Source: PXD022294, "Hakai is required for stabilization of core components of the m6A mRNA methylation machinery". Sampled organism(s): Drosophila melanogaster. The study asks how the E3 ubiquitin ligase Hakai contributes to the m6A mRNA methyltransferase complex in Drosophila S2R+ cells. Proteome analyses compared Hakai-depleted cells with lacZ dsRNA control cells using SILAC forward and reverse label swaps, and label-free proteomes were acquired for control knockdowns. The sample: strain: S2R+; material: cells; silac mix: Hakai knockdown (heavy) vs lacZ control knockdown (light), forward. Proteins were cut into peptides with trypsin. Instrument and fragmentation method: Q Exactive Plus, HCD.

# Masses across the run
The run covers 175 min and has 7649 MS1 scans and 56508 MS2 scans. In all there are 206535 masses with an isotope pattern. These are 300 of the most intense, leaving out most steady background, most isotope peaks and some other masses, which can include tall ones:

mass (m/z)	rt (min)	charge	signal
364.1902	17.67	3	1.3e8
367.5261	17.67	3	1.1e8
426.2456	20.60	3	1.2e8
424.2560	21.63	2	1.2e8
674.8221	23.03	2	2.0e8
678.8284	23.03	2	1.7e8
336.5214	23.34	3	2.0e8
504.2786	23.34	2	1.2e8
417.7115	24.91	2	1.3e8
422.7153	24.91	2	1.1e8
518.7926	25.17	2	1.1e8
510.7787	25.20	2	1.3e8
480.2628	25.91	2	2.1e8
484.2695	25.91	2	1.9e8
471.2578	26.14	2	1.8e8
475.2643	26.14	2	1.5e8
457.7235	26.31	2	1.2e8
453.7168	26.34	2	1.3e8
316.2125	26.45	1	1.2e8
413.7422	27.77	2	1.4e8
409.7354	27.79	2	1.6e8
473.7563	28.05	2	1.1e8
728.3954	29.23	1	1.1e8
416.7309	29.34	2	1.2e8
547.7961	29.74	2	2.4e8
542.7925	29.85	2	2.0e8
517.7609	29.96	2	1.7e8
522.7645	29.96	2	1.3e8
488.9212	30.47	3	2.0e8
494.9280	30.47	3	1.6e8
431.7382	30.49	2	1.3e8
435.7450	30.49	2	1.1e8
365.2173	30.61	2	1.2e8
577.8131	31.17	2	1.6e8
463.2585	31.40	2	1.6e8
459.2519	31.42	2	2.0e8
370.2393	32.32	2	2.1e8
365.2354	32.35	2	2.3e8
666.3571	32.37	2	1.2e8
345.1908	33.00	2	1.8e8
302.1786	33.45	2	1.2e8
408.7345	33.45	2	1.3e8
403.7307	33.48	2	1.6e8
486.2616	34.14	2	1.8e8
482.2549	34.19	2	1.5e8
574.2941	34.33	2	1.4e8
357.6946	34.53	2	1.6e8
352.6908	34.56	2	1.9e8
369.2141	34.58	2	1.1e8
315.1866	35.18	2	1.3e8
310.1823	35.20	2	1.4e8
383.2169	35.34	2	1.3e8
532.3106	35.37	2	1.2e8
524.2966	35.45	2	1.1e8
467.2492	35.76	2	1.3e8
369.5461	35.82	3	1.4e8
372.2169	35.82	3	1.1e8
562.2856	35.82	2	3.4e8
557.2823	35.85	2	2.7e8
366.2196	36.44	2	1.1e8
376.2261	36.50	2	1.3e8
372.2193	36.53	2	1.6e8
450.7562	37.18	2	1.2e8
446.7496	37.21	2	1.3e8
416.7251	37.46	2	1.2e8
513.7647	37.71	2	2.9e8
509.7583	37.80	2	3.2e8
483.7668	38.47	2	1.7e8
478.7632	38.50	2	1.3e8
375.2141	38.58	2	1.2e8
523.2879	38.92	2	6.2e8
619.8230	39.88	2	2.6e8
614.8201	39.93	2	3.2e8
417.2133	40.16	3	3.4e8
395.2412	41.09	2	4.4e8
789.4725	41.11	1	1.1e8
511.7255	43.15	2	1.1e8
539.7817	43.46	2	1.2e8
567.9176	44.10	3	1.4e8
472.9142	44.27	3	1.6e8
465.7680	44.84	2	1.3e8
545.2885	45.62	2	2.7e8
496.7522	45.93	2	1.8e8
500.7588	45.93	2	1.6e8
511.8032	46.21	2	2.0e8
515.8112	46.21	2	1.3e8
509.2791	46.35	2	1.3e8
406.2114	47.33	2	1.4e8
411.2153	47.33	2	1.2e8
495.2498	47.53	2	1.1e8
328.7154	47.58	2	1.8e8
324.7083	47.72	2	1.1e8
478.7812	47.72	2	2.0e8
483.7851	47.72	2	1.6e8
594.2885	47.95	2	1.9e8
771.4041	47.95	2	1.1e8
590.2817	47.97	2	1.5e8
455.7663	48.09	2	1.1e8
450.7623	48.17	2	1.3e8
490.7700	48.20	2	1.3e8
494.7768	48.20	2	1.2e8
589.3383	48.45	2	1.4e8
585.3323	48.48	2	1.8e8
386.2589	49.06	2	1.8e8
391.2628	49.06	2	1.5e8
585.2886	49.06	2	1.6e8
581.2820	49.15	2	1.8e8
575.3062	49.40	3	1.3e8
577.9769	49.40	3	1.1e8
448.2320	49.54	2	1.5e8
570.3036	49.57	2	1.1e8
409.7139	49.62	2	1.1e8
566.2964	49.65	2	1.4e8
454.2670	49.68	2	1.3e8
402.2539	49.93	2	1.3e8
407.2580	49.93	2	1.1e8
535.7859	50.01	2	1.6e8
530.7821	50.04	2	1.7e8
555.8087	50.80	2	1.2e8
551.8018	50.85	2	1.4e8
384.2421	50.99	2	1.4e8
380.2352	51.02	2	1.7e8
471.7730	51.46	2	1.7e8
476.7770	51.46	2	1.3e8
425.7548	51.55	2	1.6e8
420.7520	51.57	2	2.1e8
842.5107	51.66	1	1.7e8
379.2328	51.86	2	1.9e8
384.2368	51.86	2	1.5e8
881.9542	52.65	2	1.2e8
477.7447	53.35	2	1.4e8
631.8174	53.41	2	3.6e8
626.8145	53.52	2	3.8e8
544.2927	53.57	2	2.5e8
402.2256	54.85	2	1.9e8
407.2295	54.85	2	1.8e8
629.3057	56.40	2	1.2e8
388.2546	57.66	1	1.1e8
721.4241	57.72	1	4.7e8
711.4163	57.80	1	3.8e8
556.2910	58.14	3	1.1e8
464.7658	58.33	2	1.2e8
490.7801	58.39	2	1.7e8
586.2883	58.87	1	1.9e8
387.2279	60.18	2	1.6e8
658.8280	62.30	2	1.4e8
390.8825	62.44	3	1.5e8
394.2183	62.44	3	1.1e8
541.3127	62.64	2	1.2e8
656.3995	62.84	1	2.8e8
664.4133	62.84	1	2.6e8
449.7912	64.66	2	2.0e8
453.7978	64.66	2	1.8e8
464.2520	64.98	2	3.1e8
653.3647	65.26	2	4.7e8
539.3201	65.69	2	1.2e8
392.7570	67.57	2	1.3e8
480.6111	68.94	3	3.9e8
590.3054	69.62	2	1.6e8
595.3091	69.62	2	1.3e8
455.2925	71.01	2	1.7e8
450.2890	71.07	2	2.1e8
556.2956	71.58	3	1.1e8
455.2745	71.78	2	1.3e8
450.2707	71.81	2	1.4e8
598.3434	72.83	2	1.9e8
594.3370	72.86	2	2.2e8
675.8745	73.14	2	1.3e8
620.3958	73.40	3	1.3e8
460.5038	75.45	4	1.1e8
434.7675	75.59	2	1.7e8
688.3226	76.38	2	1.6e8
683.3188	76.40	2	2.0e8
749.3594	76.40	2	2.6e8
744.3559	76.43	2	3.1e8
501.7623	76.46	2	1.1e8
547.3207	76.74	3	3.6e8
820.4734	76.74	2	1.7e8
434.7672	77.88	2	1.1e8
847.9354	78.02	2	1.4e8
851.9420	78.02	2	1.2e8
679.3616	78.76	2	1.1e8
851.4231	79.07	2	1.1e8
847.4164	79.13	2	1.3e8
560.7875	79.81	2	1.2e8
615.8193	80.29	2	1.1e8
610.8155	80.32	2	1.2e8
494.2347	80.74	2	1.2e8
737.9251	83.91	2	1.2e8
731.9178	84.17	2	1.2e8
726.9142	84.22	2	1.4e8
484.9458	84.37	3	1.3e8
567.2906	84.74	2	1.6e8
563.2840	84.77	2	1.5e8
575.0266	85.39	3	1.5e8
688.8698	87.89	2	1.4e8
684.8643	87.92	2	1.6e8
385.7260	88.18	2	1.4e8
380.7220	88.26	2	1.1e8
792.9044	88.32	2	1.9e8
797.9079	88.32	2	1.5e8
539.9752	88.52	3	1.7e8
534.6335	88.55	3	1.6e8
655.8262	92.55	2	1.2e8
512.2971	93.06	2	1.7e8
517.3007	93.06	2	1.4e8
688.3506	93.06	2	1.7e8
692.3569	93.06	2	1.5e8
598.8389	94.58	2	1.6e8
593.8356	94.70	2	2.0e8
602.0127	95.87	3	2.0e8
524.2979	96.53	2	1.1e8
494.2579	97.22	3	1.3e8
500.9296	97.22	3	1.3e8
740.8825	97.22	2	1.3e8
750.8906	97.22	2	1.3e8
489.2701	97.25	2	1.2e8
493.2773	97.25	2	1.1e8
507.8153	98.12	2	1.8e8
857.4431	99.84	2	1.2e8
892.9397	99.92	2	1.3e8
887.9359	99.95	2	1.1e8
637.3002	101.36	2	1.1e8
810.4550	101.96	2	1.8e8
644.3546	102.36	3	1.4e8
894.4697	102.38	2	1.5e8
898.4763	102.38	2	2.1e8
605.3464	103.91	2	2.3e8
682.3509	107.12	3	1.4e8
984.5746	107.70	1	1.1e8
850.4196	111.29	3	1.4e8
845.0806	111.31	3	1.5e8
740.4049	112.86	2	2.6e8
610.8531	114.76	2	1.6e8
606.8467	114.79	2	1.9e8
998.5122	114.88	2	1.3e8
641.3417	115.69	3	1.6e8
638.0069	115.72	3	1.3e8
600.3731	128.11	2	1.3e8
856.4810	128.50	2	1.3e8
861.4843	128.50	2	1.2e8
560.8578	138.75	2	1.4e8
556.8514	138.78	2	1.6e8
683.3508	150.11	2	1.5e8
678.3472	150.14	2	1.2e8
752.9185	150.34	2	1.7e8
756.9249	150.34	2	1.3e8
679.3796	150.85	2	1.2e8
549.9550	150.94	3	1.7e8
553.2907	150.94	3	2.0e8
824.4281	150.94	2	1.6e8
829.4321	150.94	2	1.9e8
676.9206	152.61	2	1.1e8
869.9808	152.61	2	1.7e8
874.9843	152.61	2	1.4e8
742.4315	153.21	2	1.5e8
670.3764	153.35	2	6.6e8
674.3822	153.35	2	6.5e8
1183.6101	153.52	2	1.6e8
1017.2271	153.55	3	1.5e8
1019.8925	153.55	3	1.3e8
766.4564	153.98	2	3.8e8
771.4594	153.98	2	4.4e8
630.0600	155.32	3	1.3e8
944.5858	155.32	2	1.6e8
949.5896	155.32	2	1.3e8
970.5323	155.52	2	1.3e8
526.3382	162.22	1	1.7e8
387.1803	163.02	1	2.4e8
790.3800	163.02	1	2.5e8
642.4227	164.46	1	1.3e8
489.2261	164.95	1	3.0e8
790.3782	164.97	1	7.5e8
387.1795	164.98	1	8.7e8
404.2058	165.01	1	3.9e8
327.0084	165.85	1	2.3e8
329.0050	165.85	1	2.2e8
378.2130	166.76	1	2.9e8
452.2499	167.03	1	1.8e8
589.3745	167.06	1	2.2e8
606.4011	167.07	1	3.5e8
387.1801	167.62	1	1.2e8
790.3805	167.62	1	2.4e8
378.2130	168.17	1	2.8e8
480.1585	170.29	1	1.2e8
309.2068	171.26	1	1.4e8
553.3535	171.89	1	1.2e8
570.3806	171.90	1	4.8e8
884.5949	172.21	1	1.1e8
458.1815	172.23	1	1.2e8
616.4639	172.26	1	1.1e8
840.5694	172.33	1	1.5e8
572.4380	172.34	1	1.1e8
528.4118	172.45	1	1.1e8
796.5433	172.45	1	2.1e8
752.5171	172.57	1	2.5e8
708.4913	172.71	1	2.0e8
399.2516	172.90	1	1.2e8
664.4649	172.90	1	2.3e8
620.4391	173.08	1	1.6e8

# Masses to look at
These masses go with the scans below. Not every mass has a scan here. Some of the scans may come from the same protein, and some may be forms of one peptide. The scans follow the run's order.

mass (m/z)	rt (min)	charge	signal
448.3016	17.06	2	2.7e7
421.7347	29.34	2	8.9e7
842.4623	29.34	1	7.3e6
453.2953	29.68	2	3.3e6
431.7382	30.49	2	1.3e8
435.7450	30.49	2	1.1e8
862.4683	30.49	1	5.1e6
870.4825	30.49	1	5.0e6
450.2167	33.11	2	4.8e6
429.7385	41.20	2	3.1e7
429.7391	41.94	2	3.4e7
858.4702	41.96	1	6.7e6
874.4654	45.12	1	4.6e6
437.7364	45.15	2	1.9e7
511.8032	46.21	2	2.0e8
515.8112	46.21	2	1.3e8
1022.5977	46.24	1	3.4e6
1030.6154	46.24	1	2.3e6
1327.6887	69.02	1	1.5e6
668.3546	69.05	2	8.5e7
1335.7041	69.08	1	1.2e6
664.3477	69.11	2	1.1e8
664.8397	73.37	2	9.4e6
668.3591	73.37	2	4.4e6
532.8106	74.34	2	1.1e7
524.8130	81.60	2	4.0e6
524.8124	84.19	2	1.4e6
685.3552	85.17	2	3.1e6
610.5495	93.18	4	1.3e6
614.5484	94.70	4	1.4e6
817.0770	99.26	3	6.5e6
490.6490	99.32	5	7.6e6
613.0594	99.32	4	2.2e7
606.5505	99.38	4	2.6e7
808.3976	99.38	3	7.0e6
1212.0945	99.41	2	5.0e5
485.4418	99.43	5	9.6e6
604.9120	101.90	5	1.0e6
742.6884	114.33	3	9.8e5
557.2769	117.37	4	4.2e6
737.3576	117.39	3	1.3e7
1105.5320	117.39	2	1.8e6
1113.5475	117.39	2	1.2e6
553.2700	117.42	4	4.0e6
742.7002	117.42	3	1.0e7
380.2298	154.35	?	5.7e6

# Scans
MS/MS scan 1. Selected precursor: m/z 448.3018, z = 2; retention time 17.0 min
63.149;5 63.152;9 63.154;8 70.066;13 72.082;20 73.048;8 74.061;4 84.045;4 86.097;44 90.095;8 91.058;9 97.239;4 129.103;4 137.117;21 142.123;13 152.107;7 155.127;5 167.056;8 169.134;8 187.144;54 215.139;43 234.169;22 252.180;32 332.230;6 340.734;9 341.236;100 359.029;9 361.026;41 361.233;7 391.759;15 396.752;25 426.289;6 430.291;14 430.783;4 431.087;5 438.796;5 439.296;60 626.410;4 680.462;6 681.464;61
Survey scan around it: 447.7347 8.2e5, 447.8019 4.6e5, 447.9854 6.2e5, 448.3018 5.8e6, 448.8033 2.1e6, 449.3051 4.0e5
Marked peaks:
  70.066 Imm-P
  72.082 Imm-V
  74.061 Imm-T
  86.097 Imm-L/I
  137.117 y1-H2O
  155.127 y1
  187.144 a2
  215.139 b2
  234.169 y2-H2O
  252.180 y2
  341.236 y6++
  391.759 y7++
  430.291 b4-H2O
  439.296 p-H2O++
  626.410 b6-H2O
  681.464 y6
Possible sequences:
#1 LTPK(+8.01)PVPK(+8.01) 0.95
Protein: transketolase (Tkt, Q9VHN7)

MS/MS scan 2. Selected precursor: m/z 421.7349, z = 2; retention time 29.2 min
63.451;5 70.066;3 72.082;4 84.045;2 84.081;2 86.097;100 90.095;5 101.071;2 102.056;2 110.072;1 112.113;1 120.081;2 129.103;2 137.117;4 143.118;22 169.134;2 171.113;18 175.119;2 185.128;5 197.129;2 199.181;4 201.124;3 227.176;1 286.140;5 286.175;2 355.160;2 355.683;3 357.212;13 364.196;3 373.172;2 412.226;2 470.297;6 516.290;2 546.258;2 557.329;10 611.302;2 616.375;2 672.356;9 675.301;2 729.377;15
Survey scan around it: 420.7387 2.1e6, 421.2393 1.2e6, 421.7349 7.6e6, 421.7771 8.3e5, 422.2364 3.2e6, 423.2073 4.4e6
Marked peaks:
  86.097 Imm-L/I
  143.118 a2
  171.113 b2
  185.128 y1
  201.124 internal-SI
  286.140 b3
  286.175 y2
  355.160 b4-H2O
  357.212 y3
  373.172 b4
  470.297 y4
  557.329 y5
  672.356 y6
  729.377 y7
Possible sequences:
#1 LGDSIATR(+10.01) 0.99
Protein: transketolase (Tkt, Q9VHN7)

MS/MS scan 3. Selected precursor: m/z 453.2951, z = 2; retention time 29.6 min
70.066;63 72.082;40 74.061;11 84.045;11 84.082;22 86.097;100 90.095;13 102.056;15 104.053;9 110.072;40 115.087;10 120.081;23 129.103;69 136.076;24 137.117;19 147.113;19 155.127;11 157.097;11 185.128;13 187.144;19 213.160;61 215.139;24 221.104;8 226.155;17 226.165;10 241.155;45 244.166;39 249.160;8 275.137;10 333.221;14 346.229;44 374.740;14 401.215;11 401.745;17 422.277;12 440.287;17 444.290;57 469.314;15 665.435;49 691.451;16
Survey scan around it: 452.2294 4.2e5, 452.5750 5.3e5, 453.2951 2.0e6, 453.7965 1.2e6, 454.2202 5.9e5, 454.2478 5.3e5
Marked peaks:
  70.066 Imm-P
  72.082 Imm-V
  74.061 Imm-T
  84.082 Imm-K-NH3
  86.097 Imm-L/I
  129.103 y1-H2O
  147.113 y1
  213.160 a2
  226.155 y2-H2O
  241.155 b2
  244.166 y2
  333.221 y6++
  374.740 y7-H2O++
  422.277 y4-H2O
  440.287 y4
  444.290 p-H2O++
  665.435 y6
Possible sequences:
#1 (+26.02)-LTPKPVPK 0.70
Protein: transketolase (Tkt, Q9VHN7), if the peptide is right

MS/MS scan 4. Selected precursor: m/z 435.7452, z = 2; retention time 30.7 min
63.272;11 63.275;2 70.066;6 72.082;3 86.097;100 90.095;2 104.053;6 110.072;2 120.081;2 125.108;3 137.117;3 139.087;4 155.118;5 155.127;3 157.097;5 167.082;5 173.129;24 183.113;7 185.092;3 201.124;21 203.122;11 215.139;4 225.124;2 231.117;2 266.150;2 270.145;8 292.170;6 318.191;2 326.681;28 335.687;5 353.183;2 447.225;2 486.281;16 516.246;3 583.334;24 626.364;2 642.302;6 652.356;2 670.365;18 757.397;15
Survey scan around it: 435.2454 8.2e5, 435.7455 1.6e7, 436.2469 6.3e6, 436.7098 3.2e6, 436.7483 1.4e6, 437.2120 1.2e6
Marked peaks:
  70.066 Imm-P
  86.097 Imm-L/I
  137.117 y1-H2O
  155.127 y1
  157.097 internal-SP-CO
  167.082 internal-SP-H2O
  173.129 a2
  183.113 b2-H2O
  185.092 internal-SP
  201.124 b2
  266.150 internal-PPA
  270.145 b3-H2O
  292.170 y5++
  318.191 y2
  326.681 y6-H2O++
  335.687 y6++
  353.183 internal-SPPA
  486.281 y4
  583.334 y5
  652.356 y6-H2O
  670.365 y6
  757.397 y7
Possible sequences:
#1 LSSPPAYK(+8.01) 0.99
Protein: transketolase (Tkt, Q9VHN7)

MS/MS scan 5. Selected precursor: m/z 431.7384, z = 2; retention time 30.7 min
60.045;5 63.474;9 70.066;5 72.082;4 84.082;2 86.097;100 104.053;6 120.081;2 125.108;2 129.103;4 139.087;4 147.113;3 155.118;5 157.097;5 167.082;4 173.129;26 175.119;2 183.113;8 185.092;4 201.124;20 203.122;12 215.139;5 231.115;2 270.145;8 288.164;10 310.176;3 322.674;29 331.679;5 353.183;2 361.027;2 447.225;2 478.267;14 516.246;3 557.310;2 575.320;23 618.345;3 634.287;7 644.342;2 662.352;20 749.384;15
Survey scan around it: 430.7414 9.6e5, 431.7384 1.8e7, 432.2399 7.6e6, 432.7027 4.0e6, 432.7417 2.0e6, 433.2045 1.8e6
Relative to scan 4, this peptide measures about 8.01 Da lighter. Recurring here: that scan's b2. Moved by the same mass, divided by the ion's charge: scan 4's y1 to 147.113, y2 to 310.176, y4 to 478.267, y5 to 575.320, y5++ to 288.164.
Marked peaks:
  60.045 Imm-S
  70.066 Imm-P
  84.082 Imm-K-NH3
  86.097 Imm-L/I
  129.103 y1-H2O
  147.113 y1
  157.097 internal-SP-CO
  167.082 internal-SP-H2O
  173.129 a2
  183.113 b2-H2O
  185.092 internal-SP
  201.124 b2
  270.145 b3-H2O
  288.164 y5++
  310.176 y2
  322.674 y6-H2O++
  331.679 y6++
  353.183 internal-SPPA
  478.267 y4
  575.320 y5
  644.342 y6-H2O
  662.352 y6
  749.384 y7
Possible sequences:
#1 LSSPPAYK 0.99
Protein: transketolase (Tkt, Q9VHN7)

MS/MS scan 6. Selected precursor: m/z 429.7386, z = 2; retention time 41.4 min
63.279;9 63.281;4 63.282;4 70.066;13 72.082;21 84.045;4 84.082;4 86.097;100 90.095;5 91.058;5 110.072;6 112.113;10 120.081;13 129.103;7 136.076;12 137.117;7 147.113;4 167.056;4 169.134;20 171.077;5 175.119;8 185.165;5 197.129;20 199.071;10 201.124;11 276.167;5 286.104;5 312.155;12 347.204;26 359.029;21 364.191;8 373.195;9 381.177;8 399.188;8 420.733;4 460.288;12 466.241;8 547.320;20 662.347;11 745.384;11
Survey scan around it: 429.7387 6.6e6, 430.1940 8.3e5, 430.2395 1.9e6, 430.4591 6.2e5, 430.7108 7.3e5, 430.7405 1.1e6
Marked peaks: nothing assigned
Possible sequences: unidentified

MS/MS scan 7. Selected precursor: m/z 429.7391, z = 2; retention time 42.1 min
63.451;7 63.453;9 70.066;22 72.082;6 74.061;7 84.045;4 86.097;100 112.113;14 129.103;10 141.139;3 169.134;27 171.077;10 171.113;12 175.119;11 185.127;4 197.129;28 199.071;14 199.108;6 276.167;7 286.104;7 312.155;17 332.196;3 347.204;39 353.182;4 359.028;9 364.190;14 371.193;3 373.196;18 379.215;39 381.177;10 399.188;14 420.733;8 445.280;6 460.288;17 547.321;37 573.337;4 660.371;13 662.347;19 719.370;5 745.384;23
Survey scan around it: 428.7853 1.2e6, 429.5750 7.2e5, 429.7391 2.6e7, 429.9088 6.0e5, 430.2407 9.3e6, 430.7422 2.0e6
Marked peaks:
  74.061 Imm-T
  86.097 Imm-L/I
  112.113 a1
  169.134 a2
  175.119 y1
  185.127 internal-IA
  197.129 b2
  276.167 y2
  312.155 b3
  347.204 y3
  371.193 a4
  381.177 b4-H2O
  399.188 b4
  420.733 p-H2O++
  460.288 y4
  547.321 y5
  662.347 y6
  719.370 y7
Possible sequences:
#1 (+26.02)-LGDSIATR 0.90
Protein: transketolase (Tkt, Q9VHN7)

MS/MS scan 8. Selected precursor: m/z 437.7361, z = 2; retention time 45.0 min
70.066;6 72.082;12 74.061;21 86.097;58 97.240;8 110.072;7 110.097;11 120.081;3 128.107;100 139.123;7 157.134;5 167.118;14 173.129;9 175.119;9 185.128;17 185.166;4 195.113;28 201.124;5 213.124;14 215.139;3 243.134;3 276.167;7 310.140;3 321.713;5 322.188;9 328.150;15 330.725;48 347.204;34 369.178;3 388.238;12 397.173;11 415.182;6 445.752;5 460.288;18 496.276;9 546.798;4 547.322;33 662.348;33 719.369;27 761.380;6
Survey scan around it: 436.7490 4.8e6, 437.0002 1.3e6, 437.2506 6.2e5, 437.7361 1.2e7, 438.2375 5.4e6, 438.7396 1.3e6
Against scan 7, this peptide measures about 15.99 Da heavier. Shared peaks include scan 7's y1, y2, y3, y4, y5, y6 and y7. Moved by the same mass: scan 7's b2 to 213.124, b3 to 328.150, b4 to 415.182.
Marked peaks:
  74.061 Imm-T
  86.097 Imm-L/I
  128.107 a1
  173.129 internal-SI-CO
  175.119 y1
  185.128 a2
  195.113 b2-H2O
  201.124 internal-SI
  213.124 b2
  276.167 y2
  310.140 b3-H2O
  328.150 b3
  347.204 y3
  397.173 b4-H2O
  415.182 b4
  460.288 y4
  547.322 y5
  662.348 y6
  719.369 y7
Possible sequences:
#1 (+42.01)-LGDSIATR 0.90
Protein: transketolase (Tkt, Q9VHN7)

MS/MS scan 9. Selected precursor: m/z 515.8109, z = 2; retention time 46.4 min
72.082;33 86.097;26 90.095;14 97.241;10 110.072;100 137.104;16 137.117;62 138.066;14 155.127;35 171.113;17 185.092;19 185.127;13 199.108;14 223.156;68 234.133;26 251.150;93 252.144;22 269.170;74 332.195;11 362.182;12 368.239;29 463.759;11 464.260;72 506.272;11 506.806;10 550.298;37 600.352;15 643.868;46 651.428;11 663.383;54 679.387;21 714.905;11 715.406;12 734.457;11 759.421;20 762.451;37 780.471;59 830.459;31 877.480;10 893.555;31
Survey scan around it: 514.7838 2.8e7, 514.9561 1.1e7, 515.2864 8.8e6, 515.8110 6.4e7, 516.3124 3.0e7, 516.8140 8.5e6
Marked peaks:
  72.082 Imm-V
  86.097 Imm-L/I
  110.072 Imm-H
  137.117 y1-H2O
  155.127 y1
  171.113 internal-GL
  223.156 a2
  251.150 b2
  252.144 y2-NH3
  269.170 y2
  332.195 b6++
  362.182 b3-H2O
  368.239 y3
  506.806 p-H2O++
  550.298 b5
  651.428 y6
  663.383 b6
  734.457 a7
  762.451 b7
  780.471 y7
  893.555 y8
Possible sequences:
#1 HLEGLIVNK(+8.01) 0.99
Protein: transketolase (Tkt, Q9VHN7)

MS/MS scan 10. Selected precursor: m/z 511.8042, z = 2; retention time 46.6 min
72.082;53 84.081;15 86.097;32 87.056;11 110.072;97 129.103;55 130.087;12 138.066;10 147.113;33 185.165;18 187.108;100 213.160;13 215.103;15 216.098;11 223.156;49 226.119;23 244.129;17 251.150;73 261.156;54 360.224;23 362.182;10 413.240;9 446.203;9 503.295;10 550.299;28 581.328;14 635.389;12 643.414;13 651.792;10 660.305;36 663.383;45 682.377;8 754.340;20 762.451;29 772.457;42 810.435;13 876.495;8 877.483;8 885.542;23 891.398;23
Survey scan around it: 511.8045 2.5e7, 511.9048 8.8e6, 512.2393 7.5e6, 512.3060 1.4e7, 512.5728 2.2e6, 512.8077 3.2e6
Compared with scan 9, this peptide measures about 8.01 Da lighter. The peaks in common include scan 9's b2, b5, b6 and b7. Moved by the same mass: that scan's y1 to 147.113, y2 to 261.156, y3 to 360.224, y6 to 643.414, y7 to 772.457.
Marked peaks:
  72.082 Imm-V
  84.081 Imm-K-NH3
  86.097 Imm-L/I
  87.056 Imm-N
  110.072 Imm-H
  129.103 y1-H2O
  130.087 y1-NH3
  147.113 y1
  185.165 internal-IV-CO
  213.160 internal-IV
  223.156 a2
  244.129 y2-NH3
  251.150 b2
  261.156 y2
  360.224 y3
  362.182 b3-H2O
  413.240 internal-LEGL
  503.295 p-NH3++
  550.299 b5
  635.389 a6
  643.414 y6
  663.383 b6
  762.451 b7
  772.457 y7
  876.495 b8
  885.542 y8
Possible sequences:
#1 HLEGLIVNK 0.99
Protein: transketolase (Tkt, Q9VHN7)

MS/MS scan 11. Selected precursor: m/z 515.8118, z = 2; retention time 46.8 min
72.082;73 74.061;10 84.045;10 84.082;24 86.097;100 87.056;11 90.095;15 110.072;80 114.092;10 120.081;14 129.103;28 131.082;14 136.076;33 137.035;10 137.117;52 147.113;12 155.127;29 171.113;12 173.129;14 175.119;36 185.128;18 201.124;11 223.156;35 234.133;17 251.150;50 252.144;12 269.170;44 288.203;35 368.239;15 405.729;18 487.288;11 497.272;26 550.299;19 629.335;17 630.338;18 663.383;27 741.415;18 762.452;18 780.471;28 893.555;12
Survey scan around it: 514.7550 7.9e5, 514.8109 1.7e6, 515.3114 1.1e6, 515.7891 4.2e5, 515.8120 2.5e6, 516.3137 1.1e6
The same precursor as scan 9 and at about the same time. The peaks in common include scan 9's b5, b6, b7, y1, y2, y3, y7 and y8.
Marked peaks:
  72.082 Imm-V
  84.045 Imm-E-H2O
  86.097 Imm-L/I
  87.056 Imm-N
  110.072 Imm-H
  137.117 y1-H2O
  155.127 y1
  171.113 internal-GL
  223.156 a2
  251.150 b2
  252.144 y2-NH3
  269.170 y2
  368.239 y3
  550.299 b5
  663.383 b6
  762.452 b7
  780.471 y7
  893.555 y8
Possible sequences:
#1 HLEGLIVNK(+8.01) 0.99
Protein: transketolase (Tkt, Q9VHN7)

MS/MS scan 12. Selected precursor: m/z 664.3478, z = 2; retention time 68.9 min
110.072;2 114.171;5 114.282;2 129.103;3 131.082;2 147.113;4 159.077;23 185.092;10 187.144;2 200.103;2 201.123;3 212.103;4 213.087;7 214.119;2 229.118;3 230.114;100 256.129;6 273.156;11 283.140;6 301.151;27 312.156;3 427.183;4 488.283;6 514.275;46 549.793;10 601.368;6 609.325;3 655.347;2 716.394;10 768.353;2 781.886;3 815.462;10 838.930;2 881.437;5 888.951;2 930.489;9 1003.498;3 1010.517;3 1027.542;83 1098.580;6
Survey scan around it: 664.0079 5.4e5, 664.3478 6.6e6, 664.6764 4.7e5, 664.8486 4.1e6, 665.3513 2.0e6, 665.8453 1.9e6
Marked peaks:
  129.103 y1-H2O
  131.082 a2
  147.113 y1
  159.077 b2
  185.092 internal-PD-CO
  200.103 internal-GAA
  201.123 internal-DI-CO
  212.103 b3-H2O
  213.087 internal-PD
  229.118 internal-DI
  230.114 b3
  273.156 a4
  283.140 b4-H2O
  301.151 b4
  312.156 internal-PDV
  427.183 internal-PDVD
  488.283 y4
  514.275 y9++
  549.793 y10++
  601.368 y5
  655.347 p-H2O++
  716.394 y6
  815.462 y7
  930.489 y8
  1010.517 y9-NH3
  1027.542 y9
  1098.580 y10
Possible sequences:
#1 TGAAPDVDINNIK 0.99
Protein: transketolase (Tkt, Q9VHN7)

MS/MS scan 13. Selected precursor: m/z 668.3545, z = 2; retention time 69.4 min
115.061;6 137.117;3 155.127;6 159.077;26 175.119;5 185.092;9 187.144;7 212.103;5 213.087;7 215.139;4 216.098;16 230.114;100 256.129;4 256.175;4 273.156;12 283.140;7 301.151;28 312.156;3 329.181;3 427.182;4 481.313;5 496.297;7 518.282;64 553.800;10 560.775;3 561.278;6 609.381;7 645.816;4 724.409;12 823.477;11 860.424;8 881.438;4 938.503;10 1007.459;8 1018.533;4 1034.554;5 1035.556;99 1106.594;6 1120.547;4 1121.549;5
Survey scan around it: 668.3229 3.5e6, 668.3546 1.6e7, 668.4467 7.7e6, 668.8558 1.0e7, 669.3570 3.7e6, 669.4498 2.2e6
Compared with scan 12, this peptide measures about 8.01 Da heavier. Shared peaks include that scan's b2, b3 and b4. Moved by the same mass: that scan's y1 to 155.127, y4 to 496.297, y5 to 609.381, y6 to 724.409, y7 to 823.477.
Marked peaks:
  137.117 y1-H2O
  155.127 y1
  159.077 b2
  185.092 internal-PD-CO
  212.103 b3-H2O
  213.087 internal-PD
  230.114 b3
  273.156 a4
  283.140 b4-H2O
  301.151 b4
  312.156 internal-PDV
  427.182 internal-PDVD
  496.297 y4
  518.282 y9++
  553.800 y10++
  609.381 y5
  724.409 y6
  823.477 y7
  938.503 y8
  1018.533 y9-NH3
  1035.556 y9
  1106.594 y10
Possible sequences:
#1 TGAAPDVDINNIK(+8.01) 0.99
Protein: transketolase (Tkt, Q9VHN7)

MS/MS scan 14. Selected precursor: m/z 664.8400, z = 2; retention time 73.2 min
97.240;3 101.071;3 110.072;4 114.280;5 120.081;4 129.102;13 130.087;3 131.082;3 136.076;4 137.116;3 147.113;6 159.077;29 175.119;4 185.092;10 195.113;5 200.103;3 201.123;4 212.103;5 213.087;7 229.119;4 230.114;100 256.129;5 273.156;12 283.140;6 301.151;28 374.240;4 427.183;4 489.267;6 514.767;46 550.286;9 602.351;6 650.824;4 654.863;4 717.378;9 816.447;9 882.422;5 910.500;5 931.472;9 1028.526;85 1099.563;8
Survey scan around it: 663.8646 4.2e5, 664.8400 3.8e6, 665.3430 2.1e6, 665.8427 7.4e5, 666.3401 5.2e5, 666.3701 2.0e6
Against scan 12, the neutral mass is about 0.98 Da heavier. Shared peaks include that scan's b2, b3, b4 and y1. Shifted by that mass: that scan's y4 to 489.267, y5 to 602.351, y6 to 717.378, y7 to 816.447, y8 to 931.472.
Marked peaks:
  129.102 y1-H2O
  130.087 y1-NH3
  131.082 a2
  147.113 y1
  159.077 b2
  185.092 internal-PD-CO
  200.103 internal-GAA
  201.123 internal-DI-CO
  212.103 b3-H2O
  213.087 internal-PD
  229.119 internal-DI
  230.114 b3
  273.156 a4
  283.140 b4-H2O
  301.151 b4
  374.240 y3
  427.183 internal-PDVD
  489.267 y4
  514.767 y9++
  550.286 y10++
  602.351 y5
  717.378 y6
  816.447 y7
  931.472 y8
  1028.526 y9
  1099.563 y10
Possible sequences:
#1 TGAAPDVDIN(+0.98)NIK 0.95
Protein: transketolase (Tkt, Q9VHN7)

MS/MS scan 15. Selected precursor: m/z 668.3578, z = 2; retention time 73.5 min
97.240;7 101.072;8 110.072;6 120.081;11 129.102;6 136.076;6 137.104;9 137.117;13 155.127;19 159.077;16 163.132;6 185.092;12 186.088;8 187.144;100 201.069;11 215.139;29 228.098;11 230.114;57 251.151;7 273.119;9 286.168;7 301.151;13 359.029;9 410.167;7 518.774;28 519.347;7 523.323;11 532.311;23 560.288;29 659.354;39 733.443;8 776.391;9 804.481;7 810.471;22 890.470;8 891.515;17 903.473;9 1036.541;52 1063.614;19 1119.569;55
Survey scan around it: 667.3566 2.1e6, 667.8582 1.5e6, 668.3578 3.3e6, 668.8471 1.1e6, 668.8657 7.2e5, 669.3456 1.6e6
Marked peaks:
  137.117 y1-H2O
  155.127 y1
  159.077 b2
  230.114 b3
  301.151 b4
  659.354 p-H2O++
Possible sequences:
#1 TGAAPDVDINNIK(+8.01) 0.50
Protein: transketolase (Tkt, Q9VHN7), if the peptide is right

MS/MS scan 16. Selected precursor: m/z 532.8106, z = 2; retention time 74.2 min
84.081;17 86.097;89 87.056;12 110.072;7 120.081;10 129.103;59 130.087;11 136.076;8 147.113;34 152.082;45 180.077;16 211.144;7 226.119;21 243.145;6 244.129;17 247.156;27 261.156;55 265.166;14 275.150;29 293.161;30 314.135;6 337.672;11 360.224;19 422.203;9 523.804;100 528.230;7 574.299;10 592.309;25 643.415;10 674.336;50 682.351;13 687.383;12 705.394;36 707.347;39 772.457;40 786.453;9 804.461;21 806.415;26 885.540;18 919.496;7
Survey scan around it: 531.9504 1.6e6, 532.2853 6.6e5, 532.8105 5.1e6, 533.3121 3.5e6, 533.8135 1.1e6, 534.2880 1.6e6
Compared with scan 10, the neutral mass is about 42.01 Da heavier. Shared peaks include that scan's y1, y2, y3, y6, y7 and y8. Shifted by that mass: that scan's b2 to 293.161, b5 to 592.309, b6 to 705.394, b7 to 804.461.
Marked peaks:
  84.081 Imm-K-NH3
  86.097 Imm-L/I
  87.056 Imm-N
  110.072 Imm-H
  129.103 y1-H2O
  130.087 y1-NH3
  147.113 y1
  152.082 a1
  180.077 b1
  243.145 y2-H2O
  244.129 y2-NH3
  261.156 y2
  265.166 a2
  275.150 b2-H2O
  293.161 b2
  360.224 y3
  422.203 b3
  523.804 p-H2O++
  574.299 b5-H2O
  592.309 b5
  643.415 y6
  687.383 b6-H2O
  705.394 b6
  772.457 y7
  786.453 b7-H2O
  804.461 b7
  885.540 y8
Possible sequences:
#1 (+42.01)-HLEGLIVNK 0.90
Protein: transketolase (Tkt, Q9VHN7)

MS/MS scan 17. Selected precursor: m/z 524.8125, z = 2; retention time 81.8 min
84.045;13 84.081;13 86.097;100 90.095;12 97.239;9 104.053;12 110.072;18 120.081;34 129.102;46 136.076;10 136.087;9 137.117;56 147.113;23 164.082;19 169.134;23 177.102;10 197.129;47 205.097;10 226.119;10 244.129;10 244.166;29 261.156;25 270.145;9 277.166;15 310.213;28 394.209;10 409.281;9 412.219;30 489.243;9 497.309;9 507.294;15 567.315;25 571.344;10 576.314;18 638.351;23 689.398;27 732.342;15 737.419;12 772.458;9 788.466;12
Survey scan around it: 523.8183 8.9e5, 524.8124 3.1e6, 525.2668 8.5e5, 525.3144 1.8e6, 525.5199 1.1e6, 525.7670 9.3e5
Relative to scan 10, this peptide measures about 26.02 Da heavier. The peaks in common include scan 10's y1, y2 and y7. Shifted by that mass: that scan's b2 to 277.166, b5 to 576.314, b6 to 689.398, b7 to 788.466.
Marked peaks:
  84.045 Imm-E-H2O
  84.081 Imm-K-NH3
  86.097 Imm-L/I
  110.072 Imm-H
  129.102 y1-H2O
  136.087 a1
  147.113 y1
  164.082 b1
  244.129 y2-NH3
  261.156 y2
  277.166 b2
  576.314 b5
  689.398 b6
  772.458 y7
  788.466 b7
Possible sequences:
#1 (+26.02)-HLEGLIVNK 0.85
Protein: transketolase (Tkt, Q9VHN7)

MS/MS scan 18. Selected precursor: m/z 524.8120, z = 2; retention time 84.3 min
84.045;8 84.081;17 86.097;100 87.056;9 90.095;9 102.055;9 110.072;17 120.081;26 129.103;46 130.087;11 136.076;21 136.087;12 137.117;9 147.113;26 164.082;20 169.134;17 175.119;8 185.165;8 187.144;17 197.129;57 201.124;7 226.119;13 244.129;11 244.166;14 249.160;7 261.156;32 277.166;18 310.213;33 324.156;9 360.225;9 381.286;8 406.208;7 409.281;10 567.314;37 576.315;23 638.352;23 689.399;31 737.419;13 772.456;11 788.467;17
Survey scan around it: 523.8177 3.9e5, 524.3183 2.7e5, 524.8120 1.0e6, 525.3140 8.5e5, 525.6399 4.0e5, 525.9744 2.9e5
Same precursor as scan 17, but 3 min later. Recurring here: scan 17's b1, b2, b5, b6, b7, y1, y2 and y7.
Marked peaks:
  84.045 Imm-E-H2O
  84.081 Imm-K-NH3
  86.097 Imm-L/I
  87.056 Imm-N
  102.055 Imm-E
  110.072 Imm-H
  129.103 y1-H2O
  130.087 y1-NH3
  136.087 a1
  147.113 y1
  164.082 b1
  244.129 y2-NH3
  261.156 y2
  277.166 b2
  360.225 y3
  406.208 b3
  576.315 b5
  689.399 b6
  772.456 y7
  788.467 b7
Possible sequences:
#1 (+26.02)-HLEGLIVNK 0.85
Protein: transketolase (Tkt, Q9VHN7)

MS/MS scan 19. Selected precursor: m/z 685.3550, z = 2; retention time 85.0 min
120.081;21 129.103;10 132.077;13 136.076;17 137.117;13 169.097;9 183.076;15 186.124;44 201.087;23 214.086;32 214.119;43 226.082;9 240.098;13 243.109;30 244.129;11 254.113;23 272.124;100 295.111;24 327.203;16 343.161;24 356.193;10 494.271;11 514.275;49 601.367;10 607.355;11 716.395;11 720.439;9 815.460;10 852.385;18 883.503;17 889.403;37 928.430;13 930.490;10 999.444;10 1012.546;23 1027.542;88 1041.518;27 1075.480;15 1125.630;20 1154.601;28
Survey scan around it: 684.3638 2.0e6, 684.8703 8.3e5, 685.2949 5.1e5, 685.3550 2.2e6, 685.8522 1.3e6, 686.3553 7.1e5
Against scan 12, this peptide measures about 42.01 Da heavier. Shared peaks include scan 12's y5, y6, y7, y8, y9 and y9++. Shifted by that mass: scan 12's b2 to 201.087, b3 to 272.124, b4 to 343.161.
Marked peaks:
  129.103 y1-H2O
  169.097 internal-AP
  183.076 b2-H2O
  201.087 b2
  244.129 a3
  254.113 b3-H2O
  272.124 b3
  343.161 b4
  514.275 y9++
  601.367 y5
  716.395 y6
  815.460 y7
  930.490 y8
  1027.542 y9
Possible sequences:
#1 (+42.01)-TGAAPDVDINNIK 0.85
Protein: transketolase (Tkt, Q9VHN7)

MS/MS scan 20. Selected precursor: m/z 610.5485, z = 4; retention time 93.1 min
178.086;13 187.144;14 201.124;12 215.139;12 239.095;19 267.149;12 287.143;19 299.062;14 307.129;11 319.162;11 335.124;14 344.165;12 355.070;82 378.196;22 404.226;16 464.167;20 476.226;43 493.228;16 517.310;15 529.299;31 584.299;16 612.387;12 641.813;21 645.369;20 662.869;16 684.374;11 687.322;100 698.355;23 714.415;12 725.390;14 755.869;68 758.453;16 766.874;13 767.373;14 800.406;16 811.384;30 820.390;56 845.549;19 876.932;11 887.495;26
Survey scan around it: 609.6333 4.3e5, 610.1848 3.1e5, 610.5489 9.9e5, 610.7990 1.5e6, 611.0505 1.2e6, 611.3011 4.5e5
Marked peaks:
  287.143 b5++
  319.162 y3
  344.165 b6++
  476.226 b4
  529.299 y5
  584.299 y10++
  641.813 y11++
  687.322 b6
  698.355 y12++
  714.415 y7
  755.869 y13++
  800.406 b7
  811.384 y14-H2O++
  820.390 y14++
  876.932 y15++
Possible sequences:
#1 GRDFPNIEDLDNW(+15.99)HGKPLGDK 0.70
Protein: transketolase (Tkt, Q9VHN7), if the peptide is right

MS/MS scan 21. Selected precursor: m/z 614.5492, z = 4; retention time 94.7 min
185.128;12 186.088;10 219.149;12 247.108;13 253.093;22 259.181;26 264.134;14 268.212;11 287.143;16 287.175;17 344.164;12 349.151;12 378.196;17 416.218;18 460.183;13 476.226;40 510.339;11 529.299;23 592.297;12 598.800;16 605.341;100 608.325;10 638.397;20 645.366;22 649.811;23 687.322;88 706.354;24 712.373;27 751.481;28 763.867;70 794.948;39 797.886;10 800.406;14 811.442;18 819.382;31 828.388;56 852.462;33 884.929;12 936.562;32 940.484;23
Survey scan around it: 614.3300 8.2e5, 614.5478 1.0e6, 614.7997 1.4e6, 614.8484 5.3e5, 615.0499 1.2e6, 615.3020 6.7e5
Marked peaks:
  287.143 b5++
  344.164 b6++
  476.226 b4
  529.299 y5
  592.297 y10++
  649.811 y11++
  687.322 b6
  706.354 y12++
  763.867 y13++
  800.406 b7
  819.382 y14-H2O++
  828.388 y14++
  884.929 y15++
Possible sequences:
#1 GRDFPNIEDLDNW(+31.99)HGKPLGDK 0.35
Protein: transketolase (Tkt, Q9VHN7), if the peptide is right

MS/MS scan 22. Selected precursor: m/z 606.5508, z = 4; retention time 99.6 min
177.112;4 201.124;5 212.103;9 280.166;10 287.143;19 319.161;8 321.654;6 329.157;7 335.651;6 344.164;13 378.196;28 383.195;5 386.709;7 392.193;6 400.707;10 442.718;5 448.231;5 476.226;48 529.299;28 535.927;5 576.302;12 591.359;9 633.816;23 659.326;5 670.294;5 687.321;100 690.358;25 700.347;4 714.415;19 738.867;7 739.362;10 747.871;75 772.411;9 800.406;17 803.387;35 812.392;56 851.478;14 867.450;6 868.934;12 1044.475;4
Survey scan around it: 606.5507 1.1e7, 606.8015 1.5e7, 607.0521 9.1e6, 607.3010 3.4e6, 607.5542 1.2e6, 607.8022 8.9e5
Marked peaks:
  212.103 internal-PN
  287.143 b5++
  319.161 y3
  329.157 b3
  335.651 b6-NH3++
  344.164 b6++
  383.195 internal-PLGD
  392.193 b7-NH3++
  400.707 b7++
  448.231 a4
  476.226 b4
  529.299 y5
  576.302 y10++
  633.816 y11++
  659.326 a6
  670.294 b6-NH3
  687.321 b6
  690.358 y12++
  714.415 y7
  738.867 y13-H2O++
  739.362 y13-NH3++
  747.871 y13++
  772.411 a7
  800.406 b7
  803.387 y14-H2O++
  812.392 y14++
  851.478 y8
  868.934 y15++
  1044.475 b9
Possible sequences:
#1 GRDFPNIEDLDNWHGKPLGDK 0.99
Protein: transketolase (Tkt, Q9VHN7)

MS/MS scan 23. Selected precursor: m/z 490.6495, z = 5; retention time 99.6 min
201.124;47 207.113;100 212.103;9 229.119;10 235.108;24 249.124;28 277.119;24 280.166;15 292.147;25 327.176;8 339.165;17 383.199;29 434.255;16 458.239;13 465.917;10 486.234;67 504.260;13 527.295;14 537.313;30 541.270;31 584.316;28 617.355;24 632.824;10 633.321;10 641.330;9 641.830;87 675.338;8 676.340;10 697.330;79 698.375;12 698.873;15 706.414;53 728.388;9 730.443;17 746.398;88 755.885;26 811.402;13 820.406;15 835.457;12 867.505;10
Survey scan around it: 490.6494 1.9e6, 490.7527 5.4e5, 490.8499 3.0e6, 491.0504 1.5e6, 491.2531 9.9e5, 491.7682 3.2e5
Marked peaks:
  201.124 internal-DL-CO
  207.113 b2-NH3
  212.103 internal-PN
  229.119 internal-DL
  235.108 b4-NH3++
  292.147 b5++
  327.176 y3
  339.165 b3
  434.255 y8++
  458.239 a4
  465.917 y12+++
  486.234 b4
  504.260 y13+++
  527.295 y9++
  537.313 y5
  584.316 y10++
  632.824 y11-H2O++
  633.321 y11-NH3++
  641.830 y11++
  697.330 b6
  698.375 y12++
  698.873 y12++ isotope
  730.443 y7
  755.885 y13++
  811.402 y14-H2O++
  820.406 y14++
  867.505 y8
Possible sequences:
#1 GR(+10.01)DFPNIEDLDNWHGK(+8.01)PLGDK(+8.01) 0.99
Protein: transketolase (Tkt, Q9VHN7)

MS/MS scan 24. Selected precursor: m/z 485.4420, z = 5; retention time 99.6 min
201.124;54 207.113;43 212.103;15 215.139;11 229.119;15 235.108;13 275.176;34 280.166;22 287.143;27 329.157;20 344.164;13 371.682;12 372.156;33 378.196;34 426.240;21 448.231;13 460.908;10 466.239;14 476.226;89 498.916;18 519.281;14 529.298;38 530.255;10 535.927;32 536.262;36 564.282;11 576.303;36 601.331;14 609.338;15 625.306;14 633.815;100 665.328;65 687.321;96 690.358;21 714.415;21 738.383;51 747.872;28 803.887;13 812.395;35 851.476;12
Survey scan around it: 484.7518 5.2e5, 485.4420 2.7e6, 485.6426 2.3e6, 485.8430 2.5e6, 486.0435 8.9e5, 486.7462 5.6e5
The same neutral mass as scan 22, in a different charge state and at about the same time. The peaks in common include scan 22's y5, y7, y8, y10++, y11++, y12++, y13++ and y14++.
Marked peaks:
  201.124 internal-DL-CO
  212.103 internal-PN
  229.119 internal-DL
  287.143 b5++
  329.157 b3
  344.164 b6++
  426.240 y8++
  448.231 a4
  476.226 b4
  498.916 y13+++
  519.281 y9++
  529.298 y5
  576.303 y10++
  625.306 y11-NH3++
  633.815 y11++
  687.321 b6
  690.358 y12++
  714.415 y7
  747.872 y13++
  812.395 y14++
  851.476 y8
Possible sequences:
#1 GRDFPNIEDLDNWHGKPLGDK 0.99
Protein: transketolase (Tkt, Q9VHN7)

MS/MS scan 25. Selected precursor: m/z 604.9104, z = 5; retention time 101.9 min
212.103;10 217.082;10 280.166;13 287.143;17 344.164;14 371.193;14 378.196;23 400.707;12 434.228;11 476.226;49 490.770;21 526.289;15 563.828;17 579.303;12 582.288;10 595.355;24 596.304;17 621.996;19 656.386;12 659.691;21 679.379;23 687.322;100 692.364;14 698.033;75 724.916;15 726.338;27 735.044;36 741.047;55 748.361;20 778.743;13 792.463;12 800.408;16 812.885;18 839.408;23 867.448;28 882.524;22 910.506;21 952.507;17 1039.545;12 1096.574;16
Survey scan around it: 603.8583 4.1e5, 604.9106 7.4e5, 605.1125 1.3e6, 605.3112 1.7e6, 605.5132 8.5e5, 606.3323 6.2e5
Compared with scan 22, the neutral mass is about 597.34 Da heavier. The peaks in common include scan 22's b4, b5++, b6, b6++, b7 and b7++.
Marked peaks:
  212.103 internal-PN
  287.143 b5++
  344.164 b6++
  371.193 internal-AAEV
  400.707 b7++
  476.226 b4
  563.828 y11++
  621.996 y17+++
  656.386 y13++
  659.691 y18+++
  687.322 b6
  698.033 y19+++
  724.916 y14++
  741.047 y20+++
  778.743 y21+++
  800.408 b7
Possible sequences:
#1 GRDFPNIEDLDNWHGKPLGDKAAEVVK 0.90
Protein: transketolase (Tkt, Q9VHN7)

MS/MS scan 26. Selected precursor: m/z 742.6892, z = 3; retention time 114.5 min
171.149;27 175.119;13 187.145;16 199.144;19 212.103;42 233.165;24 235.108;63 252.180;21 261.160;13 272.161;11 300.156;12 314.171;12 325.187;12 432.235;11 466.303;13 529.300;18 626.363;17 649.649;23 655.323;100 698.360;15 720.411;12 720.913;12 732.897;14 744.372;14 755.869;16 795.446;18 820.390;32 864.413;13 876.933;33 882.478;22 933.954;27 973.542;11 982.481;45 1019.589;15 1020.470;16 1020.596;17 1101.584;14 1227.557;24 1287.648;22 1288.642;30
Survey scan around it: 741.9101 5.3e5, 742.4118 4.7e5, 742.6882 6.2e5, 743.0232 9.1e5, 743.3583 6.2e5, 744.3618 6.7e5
Marked peaks:
  235.108 a2
  325.187 internal-PNI
  529.300 y5
  655.323 y17+++
  698.360 y12++
  755.869 y13++
  820.390 y14++
  876.933 y15++
  933.954 y16++
  982.481 y17++
Possible sequences:
#1 DFPNIEDLDNW(+15.99)HGKPLGDK 0.30
Protein: transketolase (Tkt, Q9VHN7), if the peptide is right

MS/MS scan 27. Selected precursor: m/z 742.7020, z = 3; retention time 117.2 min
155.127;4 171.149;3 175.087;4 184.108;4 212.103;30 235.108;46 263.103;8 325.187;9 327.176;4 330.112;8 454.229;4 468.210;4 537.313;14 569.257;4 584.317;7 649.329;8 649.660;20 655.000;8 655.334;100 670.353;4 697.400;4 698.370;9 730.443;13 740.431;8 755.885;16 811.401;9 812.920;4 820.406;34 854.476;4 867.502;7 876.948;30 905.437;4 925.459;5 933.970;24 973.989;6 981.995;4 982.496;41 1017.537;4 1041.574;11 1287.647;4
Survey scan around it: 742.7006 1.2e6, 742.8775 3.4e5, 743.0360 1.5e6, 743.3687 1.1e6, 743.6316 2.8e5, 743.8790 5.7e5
Against scan 23, the neutral mass is about 223.13 Da lighter. The peaks in common include that scan's y3, y5, y7, y8, y10++, y12++, y13++ and y14++. Moved by the same mass: that scan's b4 to 263.103 (b2 here).
Marked peaks:
  155.127 y1
  184.108 internal-PN-CO
  212.103 internal-PN
  235.108 a2
  263.103 b2
  325.187 internal-PNI
  327.176 y3
  454.229 internal-PNIE
  537.313 y5
  569.257 internal-PNIED
  584.317 y10++
  655.334 y17+++
  698.370 y12++
  730.443 y7
  755.885 y13++
  811.401 y14-H2O++
  820.406 y14++
  867.502 y8
  876.948 y15++
  925.459 y16-NH3++
  933.970 y16++
  973.989 y17-NH3++
  982.496 y17++
Possible sequences:
#1 DFPNIEDLDNWHGK(+8.01)PLGDK(+8.01) 0.99
Protein: transketolase (Tkt, Q9VHN7)

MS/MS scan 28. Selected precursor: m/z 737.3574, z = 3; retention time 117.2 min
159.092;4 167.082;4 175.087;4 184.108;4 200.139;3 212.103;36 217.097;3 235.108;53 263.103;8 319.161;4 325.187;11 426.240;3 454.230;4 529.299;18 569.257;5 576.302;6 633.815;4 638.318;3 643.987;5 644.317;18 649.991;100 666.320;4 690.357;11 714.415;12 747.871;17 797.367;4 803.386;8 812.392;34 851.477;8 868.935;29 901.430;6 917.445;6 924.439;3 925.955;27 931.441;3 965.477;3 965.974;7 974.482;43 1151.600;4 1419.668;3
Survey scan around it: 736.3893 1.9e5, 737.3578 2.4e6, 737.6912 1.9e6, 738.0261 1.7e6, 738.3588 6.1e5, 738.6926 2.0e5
Compared with scan 27, this peptide measures about 16.03 Da lighter. Recurring here: scan 27's b2. Moved by the same mass, divided by the ion's charge: that scan's y7 to 714.415, y8 to 851.477, y10++ to 576.302, y12++ to 690.357, y13++ to 747.871.
Marked peaks:
  159.092 Imm-W
  184.108 internal-PN-CO
  212.103 internal-PN
  235.108 a2
  263.103 b2
  319.161 y3
  325.187 internal-PNI
  426.240 y8++
  454.230 internal-PNIE
  529.299 y5
  569.257 internal-PNIED
  576.302 y10++
  633.815 y11++
  649.991 y17+++
  690.357 y12++
  714.415 y7
  747.871 y13++
  803.386 y14-H2O++
  812.392 y14++
  851.477 y8
  868.935 y15++
  917.445 y16-NH3++
  925.955 y16++
  965.477 y17-H2O++
  965.974 y17-H2O++ isotope
  974.482 y17++
  1151.600 y10
Possible sequences:
#1 DFPNIEDLDNWHGKPLGDK 0.99
Protein: transketolase (Tkt, Q9VHN7)

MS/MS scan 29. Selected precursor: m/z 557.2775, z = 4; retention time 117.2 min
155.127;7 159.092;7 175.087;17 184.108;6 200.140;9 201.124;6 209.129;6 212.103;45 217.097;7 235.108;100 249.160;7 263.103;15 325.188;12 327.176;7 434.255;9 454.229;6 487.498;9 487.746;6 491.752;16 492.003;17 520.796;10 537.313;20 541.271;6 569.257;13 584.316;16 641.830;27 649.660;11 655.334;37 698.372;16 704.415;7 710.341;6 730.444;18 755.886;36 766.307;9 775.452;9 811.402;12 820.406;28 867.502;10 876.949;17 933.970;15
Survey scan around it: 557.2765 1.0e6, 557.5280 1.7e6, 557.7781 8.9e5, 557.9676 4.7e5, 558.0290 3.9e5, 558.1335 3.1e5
The same neutral mass as scan 27, in a different charge state and at about the same time. Shared peaks include scan 27's y8, y10++, y12++, y13++, y14++, y15++, y16++ and y17+++.
Marked peaks:
  155.127 y1
  159.092 Imm-W
  184.108 internal-PN-CO
  212.103 internal-PN
  235.108 a2
  263.103 b2
  325.188 internal-PNI
  327.176 y3
  434.255 y8++
  454.229 internal-PNIE
  491.752 y17++++
  492.003 y17++++ isotope
  537.313 y5
  569.257 internal-PNIED
  584.316 y10++
  641.830 y11++
  655.334 y17+++
  698.372 y12++
  730.444 y7
  755.886 y13++
  811.402 y14-H2O++
  820.406 y14++
  867.502 y8
  876.949 y15++
  933.970 y16++
Possible sequences:
#1 DFPNIEDLDNWHGK(+8.01)PLGDK(+8.01) 0.99
Protein: transketolase (Tkt, Q9VHN7)

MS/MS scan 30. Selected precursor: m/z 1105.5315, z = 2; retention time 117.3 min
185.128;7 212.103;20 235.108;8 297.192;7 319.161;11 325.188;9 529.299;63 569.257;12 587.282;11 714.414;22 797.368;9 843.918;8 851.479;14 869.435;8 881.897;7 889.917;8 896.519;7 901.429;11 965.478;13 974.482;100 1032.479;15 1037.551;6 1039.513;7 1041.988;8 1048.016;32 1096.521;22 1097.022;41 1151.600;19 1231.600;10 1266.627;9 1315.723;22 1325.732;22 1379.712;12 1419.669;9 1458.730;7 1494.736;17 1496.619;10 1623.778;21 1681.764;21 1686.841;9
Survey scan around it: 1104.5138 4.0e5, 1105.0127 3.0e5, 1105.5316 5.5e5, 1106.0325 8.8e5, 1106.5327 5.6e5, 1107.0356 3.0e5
Same neutral mass as scan 28, in a different charge state and at about the same time. The peaks in common include that scan's y3, y5, y7, y8, y10 and y17++.
Marked peaks:
  212.103 internal-PN
  235.108 a2
  319.161 y3
  325.188 internal-PNI
  529.299 y5
  569.257 internal-PNIED
  587.282 b5
  714.414 y7
  851.479 y8
  889.917 b15++
  965.478 y17-H2O++
  974.482 y17++
  1032.479 b18++
  1037.551 y9
  1039.513 y18-NH3++
  1048.016 y18++
  1096.521 p-H2O++
  1097.022 p-NH3++
  1151.600 y10
  1266.627 y11
  1379.712 y12
  1494.736 y13
  1623.778 y14
  1681.764 b14
Possible sequences:
#1 DFPNIEDLDNWHGKPLGDK 0.99
Protein: transketolase (Tkt, Q9VHN7)

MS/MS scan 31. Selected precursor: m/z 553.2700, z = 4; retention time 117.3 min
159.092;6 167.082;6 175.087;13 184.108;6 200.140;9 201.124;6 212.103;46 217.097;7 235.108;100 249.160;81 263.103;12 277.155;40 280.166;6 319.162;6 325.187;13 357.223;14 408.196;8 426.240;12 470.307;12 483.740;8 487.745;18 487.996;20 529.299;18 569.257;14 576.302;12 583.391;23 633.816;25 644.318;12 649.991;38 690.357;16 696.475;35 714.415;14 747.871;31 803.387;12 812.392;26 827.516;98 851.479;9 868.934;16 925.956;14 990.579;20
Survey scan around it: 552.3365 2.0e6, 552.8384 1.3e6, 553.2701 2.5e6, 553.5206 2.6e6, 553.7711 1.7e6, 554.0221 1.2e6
The same neutral mass as scan 28, at another charge and at about the same time. Recurring here: that scan's y10++, y11++, y12++, y13++, y14++, y15++, y16++ and y17+++.
Marked peaks:
  159.092 Imm-W
  184.108 internal-PN-CO
  212.103 internal-PN
  235.108 a2
  263.103 b2
  319.162 y3
  325.187 internal-PNI
  426.240 y8++
  487.745 y17++++
  487.996 y17++++ isotope
  529.299 y5
  569.257 internal-PNIED
  576.302 y10++
  633.816 y11++
  649.991 y17+++
  690.357 y12++
  714.415 y7
  747.871 y13++
  803.387 y14-H2O++
  812.392 y14++
  851.479 y8
  868.934 y15++
  925.956 y16++
Possible sequences:
#1 DFPNIEDLDNWHGKPLGDK 0.99
Protein: transketolase (Tkt, Q9VHN7)

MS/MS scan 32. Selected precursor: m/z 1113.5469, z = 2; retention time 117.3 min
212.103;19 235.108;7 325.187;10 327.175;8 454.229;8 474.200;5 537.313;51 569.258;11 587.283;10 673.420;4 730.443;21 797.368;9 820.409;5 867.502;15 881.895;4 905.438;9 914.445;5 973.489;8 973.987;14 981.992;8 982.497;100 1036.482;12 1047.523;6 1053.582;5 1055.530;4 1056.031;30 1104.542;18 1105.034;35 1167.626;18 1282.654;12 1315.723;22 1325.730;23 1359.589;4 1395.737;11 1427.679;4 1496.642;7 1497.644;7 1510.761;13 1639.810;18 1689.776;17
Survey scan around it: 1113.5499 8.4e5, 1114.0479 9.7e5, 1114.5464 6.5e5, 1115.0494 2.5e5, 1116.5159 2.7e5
The same neutral mass as scan 29, in a different charge state and at about the same time. The peaks in common include scan 29's y3, y5, y7, y8 and y14++.
Marked peaks:
  212.103 internal-PN
  235.108 a2
  325.187 internal-PNI
  327.175 y3
  454.229 internal-PNIE
  474.200 b4
  537.313 y5
  569.258 internal-PNIED
  587.283 b5
  673.420 y6
  730.443 y7
  820.409 y14++
  867.502 y8
  973.489 y17-H2O++
  973.987 y17-NH3++
  982.497 y17++
  1036.482 b18++
  1047.523 y18-NH3++
  1053.582 y9
  1056.031 y18++
  1104.542 p-H2O++
  1105.034 p-NH3++
  1167.626 y10
  1282.654 y11
  1359.589 b11
  1395.737 y12
  1496.642 b12
  1497.644 b12 isotope
  1510.761 y13
  1639.810 y14
  1689.776 b14
Possible sequences:
#1 DFPNIEDLDNWHGK(+8.01)PLGDK(+8.01) 0.99
Protein: transketolase (Tkt, Q9VHN7)

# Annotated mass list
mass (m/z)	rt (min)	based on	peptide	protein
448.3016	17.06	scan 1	LTPK(+8.01)PVPK(+8.01)	Tkt
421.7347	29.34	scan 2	LGDSIATR(+10.01)	Tkt
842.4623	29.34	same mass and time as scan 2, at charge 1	LGDSIATR(+10.01)	Tkt
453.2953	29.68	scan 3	(+26.02)-LTPKPVPK (uncertain)	Tkt, if the peptide is right
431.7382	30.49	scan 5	LSSPPAYK	Tkt
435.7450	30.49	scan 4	LSSPPAYK(+8.01)	Tkt
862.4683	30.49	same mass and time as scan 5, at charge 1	LSSPPAYK	Tkt
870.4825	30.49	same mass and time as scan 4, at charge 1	LSSPPAYK(+8.01)	Tkt
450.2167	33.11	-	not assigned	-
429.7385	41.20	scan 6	not assigned	-
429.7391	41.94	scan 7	(+26.02)-LGDSIATR	Tkt
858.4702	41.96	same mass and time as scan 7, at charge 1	(+26.02)-LGDSIATR	Tkt
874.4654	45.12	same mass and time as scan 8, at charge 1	(+42.01)-LGDSIATR	Tkt
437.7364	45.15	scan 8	(+42.01)-LGDSIATR	Tkt
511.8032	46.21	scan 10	HLEGLIVNK	Tkt
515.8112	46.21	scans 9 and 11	HLEGLIVNK(+8.01)	Tkt
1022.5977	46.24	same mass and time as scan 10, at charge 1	HLEGLIVNK	Tkt
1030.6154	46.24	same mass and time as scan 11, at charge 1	HLEGLIVNK(+8.01)	Tkt
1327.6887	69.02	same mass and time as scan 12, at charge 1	TGAAPDVDINNIK	Tkt
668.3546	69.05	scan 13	TGAAPDVDINNIK(+8.01)	Tkt
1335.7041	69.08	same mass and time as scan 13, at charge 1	TGAAPDVDINNIK(+8.01)	Tkt
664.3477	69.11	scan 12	TGAAPDVDINNIK	Tkt
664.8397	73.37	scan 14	TGAAPDVDIN(+0.98)NIK	Tkt
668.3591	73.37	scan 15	TGAAPDVDINNIK(+8.01) (only a guess)	Tkt, if the peptide is right
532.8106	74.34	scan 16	(+42.01)-HLEGLIVNK	Tkt
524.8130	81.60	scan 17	(+26.02)-HLEGLIVNK	Tkt
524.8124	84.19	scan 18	(+26.02)-HLEGLIVNK	Tkt
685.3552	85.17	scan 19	(+42.01)-TGAAPDVDINNIK	Tkt
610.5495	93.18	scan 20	GRDFPNIEDLDNW(+15.99)HGKPLGDK (uncertain)	Tkt, if the peptide is right
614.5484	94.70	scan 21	GRDFPNIEDLDNW(+31.99)HGKPLGDK (only a guess)	Tkt, if the peptide is right
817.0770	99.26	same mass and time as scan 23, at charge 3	GR(+10.01)DFPNIEDLDNWHGK(+8.01)PLGDK(+8.01)	Tkt
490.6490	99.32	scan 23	GR(+10.01)DFPNIEDLDNWHGK(+8.01)PLGDK(+8.01)	Tkt
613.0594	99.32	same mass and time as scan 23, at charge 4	GR(+10.01)DFPNIEDLDNWHGK(+8.01)PLGDK(+8.01)	Tkt
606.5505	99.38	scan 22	GRDFPNIEDLDNWHGKPLGDK	Tkt
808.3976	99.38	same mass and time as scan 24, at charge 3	GRDFPNIEDLDNWHGKPLGDK	Tkt
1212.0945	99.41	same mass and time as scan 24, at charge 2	GRDFPNIEDLDNWHGKPLGDK	Tkt
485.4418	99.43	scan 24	GRDFPNIEDLDNWHGKPLGDK	Tkt
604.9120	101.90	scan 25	GRDFPNIEDLDNWHGKPLGDKAAEVVK	Tkt
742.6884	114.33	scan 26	DFPNIEDLDNW(+15.99)HGKPLGDK (only a guess)	Tkt, if the peptide is right
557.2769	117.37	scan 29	DFPNIEDLDNWHGK(+8.01)PLGDK(+8.01)	Tkt
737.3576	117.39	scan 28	DFPNIEDLDNWHGKPLGDK	Tkt
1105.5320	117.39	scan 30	DFPNIEDLDNWHGKPLGDK	Tkt
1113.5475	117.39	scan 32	DFPNIEDLDNWHGK(+8.01)PLGDK(+8.01)	Tkt
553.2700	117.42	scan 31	DFPNIEDLDNWHGKPLGDK	Tkt
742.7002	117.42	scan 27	DFPNIEDLDNWHGK(+8.01)PLGDK(+8.01)	Tkt
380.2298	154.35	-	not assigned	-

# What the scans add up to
- Scans 1, 2, 4, 5, 7, 8, 9, 10, 11, 12, 13, 14, 16, 17, 18, 19, 22, 23, 24, 25, 27, 28, 29, 30, 31 and 32: 8 peptides of transketolase (Tkt, Q9VHN7). These scans cover residues 247-282 and 286-322 of its 626 residues. Scans 3, 15, 20, 21 and 26 may belong here too.